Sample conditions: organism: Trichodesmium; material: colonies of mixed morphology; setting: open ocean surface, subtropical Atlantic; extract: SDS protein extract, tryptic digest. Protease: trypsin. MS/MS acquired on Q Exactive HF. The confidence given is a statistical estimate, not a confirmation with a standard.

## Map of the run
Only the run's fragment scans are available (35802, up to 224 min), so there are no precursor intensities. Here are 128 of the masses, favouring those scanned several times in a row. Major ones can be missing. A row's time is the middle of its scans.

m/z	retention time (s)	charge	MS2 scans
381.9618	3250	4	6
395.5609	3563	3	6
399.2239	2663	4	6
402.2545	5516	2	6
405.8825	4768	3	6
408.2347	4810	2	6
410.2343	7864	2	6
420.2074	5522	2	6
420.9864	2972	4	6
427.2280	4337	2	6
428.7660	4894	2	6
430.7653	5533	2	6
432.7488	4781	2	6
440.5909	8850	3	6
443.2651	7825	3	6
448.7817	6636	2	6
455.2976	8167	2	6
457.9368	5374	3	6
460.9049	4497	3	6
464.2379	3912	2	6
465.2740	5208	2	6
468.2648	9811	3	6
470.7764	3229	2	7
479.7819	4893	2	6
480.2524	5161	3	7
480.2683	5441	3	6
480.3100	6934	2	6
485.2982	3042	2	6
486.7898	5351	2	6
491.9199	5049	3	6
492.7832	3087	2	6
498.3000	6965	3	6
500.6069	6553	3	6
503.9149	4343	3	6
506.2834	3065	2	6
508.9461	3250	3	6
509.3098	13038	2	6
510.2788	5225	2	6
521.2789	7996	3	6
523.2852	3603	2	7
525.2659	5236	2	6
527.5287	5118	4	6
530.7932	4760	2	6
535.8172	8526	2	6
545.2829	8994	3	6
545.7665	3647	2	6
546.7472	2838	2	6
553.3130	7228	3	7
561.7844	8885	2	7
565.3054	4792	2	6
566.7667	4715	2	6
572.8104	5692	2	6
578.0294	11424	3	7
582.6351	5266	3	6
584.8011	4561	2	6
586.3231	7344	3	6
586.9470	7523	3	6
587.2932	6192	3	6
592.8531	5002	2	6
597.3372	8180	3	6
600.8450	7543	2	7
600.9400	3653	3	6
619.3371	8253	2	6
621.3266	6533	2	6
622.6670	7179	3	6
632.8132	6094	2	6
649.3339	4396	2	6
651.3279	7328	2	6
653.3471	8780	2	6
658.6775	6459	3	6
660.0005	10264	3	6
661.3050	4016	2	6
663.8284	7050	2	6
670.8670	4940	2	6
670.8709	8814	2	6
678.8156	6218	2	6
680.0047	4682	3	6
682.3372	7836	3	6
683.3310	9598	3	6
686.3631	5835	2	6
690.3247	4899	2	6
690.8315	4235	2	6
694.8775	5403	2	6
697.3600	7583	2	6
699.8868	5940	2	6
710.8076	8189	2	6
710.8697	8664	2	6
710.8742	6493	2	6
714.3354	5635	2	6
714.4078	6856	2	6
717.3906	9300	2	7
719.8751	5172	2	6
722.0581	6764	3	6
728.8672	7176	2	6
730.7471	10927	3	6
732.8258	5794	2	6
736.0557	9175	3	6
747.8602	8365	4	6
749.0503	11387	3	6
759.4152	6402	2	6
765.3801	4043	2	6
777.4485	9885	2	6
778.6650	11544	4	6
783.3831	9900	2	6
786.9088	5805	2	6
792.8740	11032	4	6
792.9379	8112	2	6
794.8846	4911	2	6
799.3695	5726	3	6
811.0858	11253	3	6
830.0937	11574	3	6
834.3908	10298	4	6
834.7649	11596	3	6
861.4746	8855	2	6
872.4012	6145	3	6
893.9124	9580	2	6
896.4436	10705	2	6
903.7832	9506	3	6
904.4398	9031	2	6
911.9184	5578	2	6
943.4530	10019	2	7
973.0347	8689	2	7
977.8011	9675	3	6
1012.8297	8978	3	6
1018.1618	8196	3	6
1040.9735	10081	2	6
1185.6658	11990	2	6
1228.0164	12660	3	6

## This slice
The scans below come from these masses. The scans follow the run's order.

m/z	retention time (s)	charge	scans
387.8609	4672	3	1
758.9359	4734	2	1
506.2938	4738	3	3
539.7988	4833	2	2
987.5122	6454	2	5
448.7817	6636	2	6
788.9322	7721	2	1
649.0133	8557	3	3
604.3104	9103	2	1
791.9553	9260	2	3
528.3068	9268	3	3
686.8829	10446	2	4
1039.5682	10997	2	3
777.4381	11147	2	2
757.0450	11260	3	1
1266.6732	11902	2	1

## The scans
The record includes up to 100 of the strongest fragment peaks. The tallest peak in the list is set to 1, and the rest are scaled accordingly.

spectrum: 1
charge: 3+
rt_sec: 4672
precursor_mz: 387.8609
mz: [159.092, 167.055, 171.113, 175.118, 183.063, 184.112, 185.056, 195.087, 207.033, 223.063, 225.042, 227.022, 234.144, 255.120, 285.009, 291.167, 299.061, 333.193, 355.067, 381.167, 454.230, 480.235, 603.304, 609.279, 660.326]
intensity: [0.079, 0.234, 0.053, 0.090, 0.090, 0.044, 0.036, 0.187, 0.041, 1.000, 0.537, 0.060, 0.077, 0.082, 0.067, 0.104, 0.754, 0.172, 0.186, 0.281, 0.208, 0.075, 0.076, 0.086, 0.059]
Fragment matches: y2 +SK at 234.144, y3 +G at 291.167, y4 +Y at 454.230, b2 +GH at 195.087, b3 +W at 381.167, b4 +V at 480.235, b5 +E at 609.279, immonium W at 159.092
Peptide candidates:
- GHWVEVYGSK 99%

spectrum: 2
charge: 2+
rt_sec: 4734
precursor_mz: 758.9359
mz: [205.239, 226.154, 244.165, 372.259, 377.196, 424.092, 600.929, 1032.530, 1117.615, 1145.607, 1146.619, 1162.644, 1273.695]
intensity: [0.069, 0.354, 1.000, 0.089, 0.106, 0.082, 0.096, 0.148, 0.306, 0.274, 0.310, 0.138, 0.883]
Fragment matches: y2 +PK at 244.165, y3 +K at 372.259, b3 +YGR at 377.196, b9 at 1032.530, b10 +I at 1145.607, b11 +K at 1273.695, y2-H2O at 226.154, a10 at 1117.615, b10 isotope at 1146.619
Peptide candidates:
- YGRPLLGC(pam)TIKPK 35%

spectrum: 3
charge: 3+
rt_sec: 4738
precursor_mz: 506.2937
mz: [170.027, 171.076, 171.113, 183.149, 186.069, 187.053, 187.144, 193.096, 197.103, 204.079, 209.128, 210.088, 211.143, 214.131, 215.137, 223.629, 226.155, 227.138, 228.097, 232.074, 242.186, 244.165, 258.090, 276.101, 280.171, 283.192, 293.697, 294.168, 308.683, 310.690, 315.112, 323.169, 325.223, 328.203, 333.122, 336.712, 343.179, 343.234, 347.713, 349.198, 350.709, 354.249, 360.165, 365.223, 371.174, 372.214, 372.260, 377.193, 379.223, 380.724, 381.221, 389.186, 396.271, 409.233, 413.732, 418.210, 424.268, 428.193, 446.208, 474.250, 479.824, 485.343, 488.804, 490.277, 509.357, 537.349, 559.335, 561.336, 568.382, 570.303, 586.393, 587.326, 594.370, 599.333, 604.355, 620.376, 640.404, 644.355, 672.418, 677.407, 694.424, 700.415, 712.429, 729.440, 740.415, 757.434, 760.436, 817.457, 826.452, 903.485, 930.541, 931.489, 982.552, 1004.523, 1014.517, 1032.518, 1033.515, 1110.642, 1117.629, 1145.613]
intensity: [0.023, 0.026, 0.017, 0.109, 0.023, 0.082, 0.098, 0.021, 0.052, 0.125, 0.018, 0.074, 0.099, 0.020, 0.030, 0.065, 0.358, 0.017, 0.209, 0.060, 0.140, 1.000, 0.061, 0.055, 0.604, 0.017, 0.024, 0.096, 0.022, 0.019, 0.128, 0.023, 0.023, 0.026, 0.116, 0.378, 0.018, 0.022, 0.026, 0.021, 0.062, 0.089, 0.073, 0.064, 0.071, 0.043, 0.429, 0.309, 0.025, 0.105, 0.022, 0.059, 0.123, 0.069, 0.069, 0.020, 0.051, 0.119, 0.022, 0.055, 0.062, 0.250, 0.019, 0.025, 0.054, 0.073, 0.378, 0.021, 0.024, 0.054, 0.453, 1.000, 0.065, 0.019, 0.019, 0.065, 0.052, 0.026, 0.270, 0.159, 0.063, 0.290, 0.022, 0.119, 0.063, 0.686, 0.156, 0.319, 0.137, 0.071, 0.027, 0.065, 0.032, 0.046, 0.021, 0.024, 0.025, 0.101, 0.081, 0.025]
Fragment matches: y2 +PK at 244.165, y3 +K at 372.260, y4 +I at 485.343, y5 +T at 586.393, y5 2+ at 293.697, y6 +C(pam) at 760.436, y6 2+ at 380.724, y7 +G at 817.457, y7 2+ at 409.233, y8 +L at 930.541, y12 2+ at 677.407, b3 +YGR at 377.193, b4 +P at 474.250, b5 +L at 587.326, b5 2+ at 294.168, b6 +L at 700.415, b6 2+ at 350.709, b7 +G at 757.434, b7 2+ at 379.223, b8 +C(pam) at 931.489, b9 +T at 1032.518, b10 +I at 1145.613, y2-H2O at 226.155, y2-NH3 at 227.138, y3-H2O at 354.249, y5-H2O at 568.382, y6-NH3 2+ at 372.214, b3-NH3 at 360.165, b5-NH3 at 570.303, b7-NH3 at 740.415, b9-H2O at 1014.517, a2 at 193.096, a3 at 349.198, a5 at 559.335, a6 at 672.418, a7 at 729.440, a8 at 903.485, int. LG at 171.113, int. PL-CO at 183.149, int. TI-CO at 187.144, int. GC(pam)-CO at 204.079, int. PL at 211.143, int. GR at 214.131, int. TI at 215.137, int. GC(pam) at 232.074, int. IK at 242.186, int. C(pam)T-H2O at 258.090, int. C(pam)T at 276.101, int. GC(pam)T-H2O at 315.112, int. TIK-H2O at 325.223, int. GC(pam)T at 333.122, int. TIK at 343.234, int. C(pam)TI-H2O at 371.174, int. C(pam)TI at 389.186, int. GRPL at 424.268, int. LGC(pam)T at 446.208, b9 isotope at 1033.515
Peptide candidates:
- YGRPLLGC(pam)TIKPK 90%

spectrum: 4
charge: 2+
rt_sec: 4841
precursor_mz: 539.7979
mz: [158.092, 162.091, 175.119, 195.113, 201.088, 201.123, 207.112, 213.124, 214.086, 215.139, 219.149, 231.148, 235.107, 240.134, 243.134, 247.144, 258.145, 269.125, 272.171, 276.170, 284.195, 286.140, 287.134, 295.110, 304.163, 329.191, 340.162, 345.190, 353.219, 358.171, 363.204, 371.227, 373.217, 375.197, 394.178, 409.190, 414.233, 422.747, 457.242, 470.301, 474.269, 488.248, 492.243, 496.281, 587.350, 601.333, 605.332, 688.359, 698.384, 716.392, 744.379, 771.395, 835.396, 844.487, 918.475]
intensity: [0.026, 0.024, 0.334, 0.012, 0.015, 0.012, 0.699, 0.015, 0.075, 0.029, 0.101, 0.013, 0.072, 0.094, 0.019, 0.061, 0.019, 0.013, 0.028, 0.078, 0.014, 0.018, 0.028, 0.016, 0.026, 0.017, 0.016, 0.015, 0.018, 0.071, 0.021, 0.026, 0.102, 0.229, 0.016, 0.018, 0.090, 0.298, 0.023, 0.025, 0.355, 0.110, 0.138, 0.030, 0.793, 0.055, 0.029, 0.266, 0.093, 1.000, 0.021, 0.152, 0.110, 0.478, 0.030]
Fragment matches: y1 +R at 175.119, y2 +E at 304.163, y3 +A at 375.197, y4 +V at 474.269, y5 +L at 587.350, y6 +E at 716.392, y7 +K at 844.487, y7 2+ at 422.747, y8 2+ +F at 496.281, b2 +SF at 235.107, b3 +K at 363.204, b4 +E at 492.243, b5 +L at 605.332, y1-NH3 at 158.092, y2-NH3 at 287.134, y3-NH3 at 358.171, y4-NH3 at 457.242, y6-H2O at 698.384, y7-NH3 2+ at 414.233, b3-H2O at 345.190, a2 at 207.112, int. AE at 201.088, int. EL-CO at 215.139, int. KE-H2O at 240.134, int. EL at 243.134, int. KE at 258.145, int. FK at 276.170, int. LVA at 284.195, int. KEL-H2O at 353.219, int. KEL at 371.227
Peptide candidates:
- SFKELVAER 99%

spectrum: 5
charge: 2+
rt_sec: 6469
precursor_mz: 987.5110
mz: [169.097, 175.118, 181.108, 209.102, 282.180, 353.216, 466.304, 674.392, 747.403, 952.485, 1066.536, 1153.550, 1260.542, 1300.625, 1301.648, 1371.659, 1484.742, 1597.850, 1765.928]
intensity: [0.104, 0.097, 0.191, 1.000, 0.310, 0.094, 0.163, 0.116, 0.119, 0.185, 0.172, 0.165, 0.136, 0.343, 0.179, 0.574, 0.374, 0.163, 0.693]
Fragment matches: y1 +R at 175.118, y8 at 952.485, y9 +N at 1066.536, y10 +S at 1153.550, y11 +F at 1300.625, y12 +A at 1371.659, y13 +L at 1484.742, y14 +I at 1597.850, y16 +PA at 1765.928, b2 +HA at 209.102, b7 at 674.392, a2 at 181.108, int. AP at 169.097, int. PAI at 282.180, int. APAI at 353.216, int. PAILA at 466.304
Peptide candidates:
- HAPAILAFSNPSTNSYKR 99%

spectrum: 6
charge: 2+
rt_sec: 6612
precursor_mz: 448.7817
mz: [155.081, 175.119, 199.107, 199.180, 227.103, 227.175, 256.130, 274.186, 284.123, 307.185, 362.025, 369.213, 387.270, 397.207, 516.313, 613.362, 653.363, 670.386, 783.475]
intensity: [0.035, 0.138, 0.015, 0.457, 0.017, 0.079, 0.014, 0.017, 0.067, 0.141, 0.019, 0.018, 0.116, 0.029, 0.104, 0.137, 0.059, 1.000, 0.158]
Fragment matches: y1 +R at 175.119, y2 +V at 274.186, y3 +L at 387.270, y4 +E at 516.313, y5 +P at 613.362, y5 2+ at 307.185, y6 +G at 670.386, y7 +L at 783.475, b2 +LL at 227.175, y6-NH3 at 653.363, a2 at 199.180, int. GP at 155.081, int. PE-CO at 199.107, int. PE at 227.103, int. GPE at 284.123, int. LGPE at 397.207
Peptide candidates:
- LLGPELVR 99%

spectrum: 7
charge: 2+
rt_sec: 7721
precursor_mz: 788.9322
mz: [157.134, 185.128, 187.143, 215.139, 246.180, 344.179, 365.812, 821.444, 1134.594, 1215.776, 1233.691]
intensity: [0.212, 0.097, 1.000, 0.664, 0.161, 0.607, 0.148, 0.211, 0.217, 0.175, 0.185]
Fragment matches: y2 +VK at 246.180, y7 at 821.444, y10 +GQK at 1134.594, y11 +V at 1233.691, b2 +TI at 215.139, b3 +E at 344.179, a2 at 187.143
Peptide candidates:
- TIEVGQKLQ(deam)GFEVK 70%
- TIEVGQ(deam)KLQGFEVK 10%
Positional isomers that this scan does not fully resolve.

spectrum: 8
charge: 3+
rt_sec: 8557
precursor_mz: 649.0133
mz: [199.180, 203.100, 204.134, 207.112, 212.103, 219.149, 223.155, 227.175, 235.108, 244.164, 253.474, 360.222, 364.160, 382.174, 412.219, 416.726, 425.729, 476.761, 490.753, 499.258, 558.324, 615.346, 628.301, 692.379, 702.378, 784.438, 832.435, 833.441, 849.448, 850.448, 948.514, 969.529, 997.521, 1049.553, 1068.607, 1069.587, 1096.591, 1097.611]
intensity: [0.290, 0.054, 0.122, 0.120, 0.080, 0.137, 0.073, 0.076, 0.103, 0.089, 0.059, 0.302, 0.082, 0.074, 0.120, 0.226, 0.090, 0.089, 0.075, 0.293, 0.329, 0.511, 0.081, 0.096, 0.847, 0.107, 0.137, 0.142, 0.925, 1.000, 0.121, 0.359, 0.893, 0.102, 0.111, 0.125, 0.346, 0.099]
Fragment matches: y2 +GK at 204.134, y4 +GV at 360.222, y6 +PT at 558.324, y7 +G at 615.346, y8 +S at 702.378, y9 +F at 849.448, y10 +V at 948.514, b2 +NP at 212.103, b6 at 692.379, b8 +AS at 850.448, b8 2+ at 425.729, b9 +F at 997.521, b10 +V at 1096.591, b8-H2O at 832.435, b8-H2O 2+ at 416.726, b9-NH3 2+ at 490.753, a9 at 969.529, int. SF-CO at 207.112, int. SF at 235.108, int. PTGVG at 412.219, b8-H2O isotope at 833.441
Peptide candidates:
- NPNRPIASFVFSGPTGVGK 99%

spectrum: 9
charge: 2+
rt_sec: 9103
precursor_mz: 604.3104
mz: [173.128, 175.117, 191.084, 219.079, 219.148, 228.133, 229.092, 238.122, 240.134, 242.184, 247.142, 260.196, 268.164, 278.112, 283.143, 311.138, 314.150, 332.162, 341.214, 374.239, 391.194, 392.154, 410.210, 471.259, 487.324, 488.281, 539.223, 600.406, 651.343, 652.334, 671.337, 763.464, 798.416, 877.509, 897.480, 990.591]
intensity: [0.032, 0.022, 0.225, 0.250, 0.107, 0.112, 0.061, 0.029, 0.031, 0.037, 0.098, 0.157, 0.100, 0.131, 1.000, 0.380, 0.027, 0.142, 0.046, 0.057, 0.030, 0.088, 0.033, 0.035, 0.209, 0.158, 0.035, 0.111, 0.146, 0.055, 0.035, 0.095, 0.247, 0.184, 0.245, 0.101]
Fragment matches: y2 +LK at 260.196, y3 +N at 374.239, y4 +N at 488.281, y5 +Y at 651.343, y6 +F at 798.416, y7 +V at 897.480, b2 +YF at 311.138, b3 +V at 410.210, y2-H2O at 242.184, y4-NH3 at 471.259, y6-NH3 2+ at 391.194, a2 at 283.143, int. FV-CO at 219.148, int. NL at 228.133, int. NN at 229.092, int. FV at 247.142, int. YN at 278.112, int. YNN at 392.154, int. FYNN at 539.223
Peptide candidates:
- YFVFYNNLK 99%
Another precursor seems to contribute: M(ox)ALNYIGGILK/2 at m/z 604.84, with b2 at 219.079, b3 at 332.162, y5 at 487.324, y6 at 600.406, y7 at 763.464, y8 at 877.509, y9 at 990.591

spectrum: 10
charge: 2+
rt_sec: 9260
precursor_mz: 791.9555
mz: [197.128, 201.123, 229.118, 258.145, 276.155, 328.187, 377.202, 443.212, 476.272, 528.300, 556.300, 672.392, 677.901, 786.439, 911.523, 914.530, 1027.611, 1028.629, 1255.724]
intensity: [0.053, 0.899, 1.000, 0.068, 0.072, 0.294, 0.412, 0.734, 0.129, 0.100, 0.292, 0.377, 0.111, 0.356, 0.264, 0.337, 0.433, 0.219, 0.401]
Fragment matches: y2 +EK at 276.155, y3 +T at 377.202, y4 +V at 476.272, y6 +PV at 672.392, y7 +N at 786.439, y8 +K at 914.530, y9 +I at 1027.611, y11 +DI at 1255.724, y12 2+ +V at 677.901, b2 +DL at 229.118, b3 +V at 328.187, b4 +D at 443.212, b5 +I at 556.300, b8 +IKN at 911.523, y2-H2O at 258.145, a2 at 201.123, a5 at 528.300, int. PV at 197.128
Peptide candidates:
- DLVDIIKNPVVTEK 99%

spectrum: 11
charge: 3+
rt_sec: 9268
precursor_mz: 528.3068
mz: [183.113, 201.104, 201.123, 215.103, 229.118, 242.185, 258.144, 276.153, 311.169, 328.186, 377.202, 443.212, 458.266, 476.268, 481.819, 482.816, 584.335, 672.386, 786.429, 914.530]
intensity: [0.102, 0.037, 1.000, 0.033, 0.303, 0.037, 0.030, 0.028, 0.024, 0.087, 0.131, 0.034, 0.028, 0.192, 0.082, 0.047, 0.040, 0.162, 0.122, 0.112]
Same neutral mass as scan 10, at another charge and at about the same time. Shared peaks include that scan's b3, b4, y2, y3, y4, y6, y7 and y8.
Fragment matches: y2 +EK at 276.153, y3 +T at 377.202, y4 +V at 476.268, y6 +PV at 672.386, y7 +N at 786.429, y8 +K at 914.530, b2 +DL at 229.118, b3 +V at 328.186, b4 +D at 443.212, y2-H2O at 258.144, y4-H2O at 458.266, a2 at 201.123, int. VD at 215.103, int. IK at 242.185, int. NPV at 311.169
Peptide candidates:
- DLVDIIKNPVVTEK 99%

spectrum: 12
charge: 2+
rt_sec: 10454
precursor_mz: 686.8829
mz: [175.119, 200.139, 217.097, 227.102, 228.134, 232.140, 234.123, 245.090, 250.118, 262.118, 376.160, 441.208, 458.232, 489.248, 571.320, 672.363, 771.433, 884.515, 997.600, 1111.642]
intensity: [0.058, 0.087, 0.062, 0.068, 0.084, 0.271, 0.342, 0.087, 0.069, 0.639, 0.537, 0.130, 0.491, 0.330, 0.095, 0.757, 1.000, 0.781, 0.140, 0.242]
Fragment matches: y1 +R at 175.119, y2 +G at 232.140, y4 +PE at 458.232, y5 +L at 571.320, y6 +T at 672.363, y7 +V at 771.433, y8 +L at 884.515, y9 +L at 997.600, y10 +N at 1111.642, b2 +NF at 262.118, b3 +N at 376.160, b4 +L at 489.248, y4-NH3 at 441.208, b2-NH3 at 245.090, a2 at 234.123, int. NL-CO at 200.139, int. PE at 227.102, int. NL at 228.134
Peptide candidates:
- NFNLLVTLPEGR 99%

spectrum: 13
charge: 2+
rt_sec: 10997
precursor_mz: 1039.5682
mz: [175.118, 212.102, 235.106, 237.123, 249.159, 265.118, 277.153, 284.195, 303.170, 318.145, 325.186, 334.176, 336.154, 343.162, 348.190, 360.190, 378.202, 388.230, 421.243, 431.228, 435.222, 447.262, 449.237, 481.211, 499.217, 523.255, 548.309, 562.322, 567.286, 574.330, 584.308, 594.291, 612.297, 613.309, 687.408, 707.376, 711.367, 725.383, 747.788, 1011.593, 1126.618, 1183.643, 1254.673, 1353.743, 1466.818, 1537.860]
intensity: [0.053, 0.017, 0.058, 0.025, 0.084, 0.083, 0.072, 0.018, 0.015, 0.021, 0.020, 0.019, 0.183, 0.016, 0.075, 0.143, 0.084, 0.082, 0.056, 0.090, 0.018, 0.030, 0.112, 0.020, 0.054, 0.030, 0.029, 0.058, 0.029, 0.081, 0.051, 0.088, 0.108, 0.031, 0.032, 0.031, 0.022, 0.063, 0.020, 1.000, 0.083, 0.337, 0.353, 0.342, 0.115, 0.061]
Fragment matches: y1 +R at 175.118, y3 +NV at 388.230, y5 +SV at 574.330, y6 +I at 687.408, y9 +PNI at 1011.593, y10 +D at 1126.618, y11 +G at 1183.643, y12 +A at 1254.673, y13 +V at 1353.743, y14 +I at 1466.818, y15 +A at 1537.860, b2 +YI at 277.153, b3 +T at 378.202, b5 +YA at 612.297, b6 +I at 725.383, b3-H2O at 360.190, b4-H2O at 523.255, b5-H2O at 594.291, b6-H2O at 707.376, a2 at 249.159, a5 at 584.308, int. PN at 212.102, int. YA at 235.106, int. TY-CO at 237.123, int. TY at 265.118, int. AIV at 284.195, int. TYA-H2O at 318.145, int. PNI at 325.186, int. TYA at 336.154, int. VAGD at 343.162, int. YAI at 348.190, int. YAIV at 447.262, int. ITYA at 449.237
Peptide candidates:
- YITYAIVAGDPNIISVNVR 99%

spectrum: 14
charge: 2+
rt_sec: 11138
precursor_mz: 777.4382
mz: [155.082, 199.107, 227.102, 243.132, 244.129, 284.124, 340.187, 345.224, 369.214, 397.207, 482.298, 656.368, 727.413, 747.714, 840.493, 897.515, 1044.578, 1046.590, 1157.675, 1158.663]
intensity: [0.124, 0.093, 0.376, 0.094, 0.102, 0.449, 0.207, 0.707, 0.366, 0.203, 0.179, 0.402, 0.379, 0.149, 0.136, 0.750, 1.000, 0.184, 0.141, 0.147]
Fragment matches: y3 +GLR at 345.224, y6 +PVD at 656.368, y7 +A at 727.413, y8 +I at 840.493, y9 +G at 897.515, y10 +F at 1044.578, y11 +I at 1157.675, b4 at 397.207, a4 at 369.214, int. GP at 155.082, int. PE-CO at 199.107, int. PE at 227.102, int. EI at 243.132, int. GPE at 284.124, int. PEI at 340.187
Peptide candidates:
- IGPEIFGIAPVDGLR 99%

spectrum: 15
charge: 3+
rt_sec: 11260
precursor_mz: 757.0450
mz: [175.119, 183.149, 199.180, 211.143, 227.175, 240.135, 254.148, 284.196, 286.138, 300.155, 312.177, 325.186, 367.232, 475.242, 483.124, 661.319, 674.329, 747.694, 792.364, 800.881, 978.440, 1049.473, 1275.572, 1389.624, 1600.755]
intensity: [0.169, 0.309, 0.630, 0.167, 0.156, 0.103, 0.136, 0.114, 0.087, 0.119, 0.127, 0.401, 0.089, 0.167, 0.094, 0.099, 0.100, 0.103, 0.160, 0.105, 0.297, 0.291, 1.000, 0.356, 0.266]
Fragment matches: y1 +R at 175.119, y2 +H at 312.177, y3 +Y at 475.242, y4 +W at 661.319, y5 +M at 792.364, y6 +W at 978.440, y7 +A at 1049.473, y9 +PE at 1275.572, y10 +N at 1389.624, b2 +LL at 227.175, b3 +G at 284.196, b4-H2O at 367.232, a2 at 199.180, int. PI-CO at 183.149, int. PI at 211.143, int. VGE at 286.138, int. PIN at 325.186
Peptide candidates:
- LLGTVGEPINPEAWMWYHR 99%

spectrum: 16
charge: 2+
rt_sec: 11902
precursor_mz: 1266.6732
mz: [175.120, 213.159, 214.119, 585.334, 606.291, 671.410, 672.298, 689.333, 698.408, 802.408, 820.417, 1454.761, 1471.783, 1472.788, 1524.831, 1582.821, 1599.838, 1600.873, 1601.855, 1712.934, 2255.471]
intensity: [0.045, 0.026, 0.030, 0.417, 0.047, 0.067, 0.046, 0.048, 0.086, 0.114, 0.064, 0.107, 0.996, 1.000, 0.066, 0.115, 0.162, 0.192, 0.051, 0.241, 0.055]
Fragment matches: y1 +R at 175.120, y5 at 585.334, y6 +L at 698.408, y14 at 1471.783, y15 +Q at 1599.838, y16 +L at 1712.934, b6 at 606.291, b8 +TI at 820.417, y14-NH3 at 1454.761, y15-NH3 at 1582.821, b7-H2O at 689.333, b8-H2O at 802.408, y14 isotope at 1472.788
Peptide candidates:
- ASGLNYTILQPSGFASNLLPLAER 90%

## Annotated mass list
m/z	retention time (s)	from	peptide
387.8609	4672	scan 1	GHWVEVYGSK
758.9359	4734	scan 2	YGRPLLGC(pam)TIKPK (only a guess)
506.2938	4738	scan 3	YGRPLLGC(pam)TIKPK
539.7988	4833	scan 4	SFKELVAER
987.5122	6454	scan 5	HAPAILAFSNPSTNSYKR
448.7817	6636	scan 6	LLGPELVR
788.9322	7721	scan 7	TIEVGQKLQ(deam)GFEVK (site uncertain)
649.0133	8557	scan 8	NPNRPIASFVFSGPTGVGK
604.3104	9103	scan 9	YFVFYNNLK
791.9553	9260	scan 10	DLVDIIKNPVVTEK
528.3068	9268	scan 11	DLVDIIKNPVVTEK
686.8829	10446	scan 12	NFNLLVTLPEGR
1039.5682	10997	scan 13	YITYAIVAGDPNIISVNVR
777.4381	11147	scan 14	IGPEIFGIAPVDGLR
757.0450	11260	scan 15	LLGTVGEPINPEAWMWYHR
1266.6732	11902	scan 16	ASGLNYTILQPSGFASNLLPLAER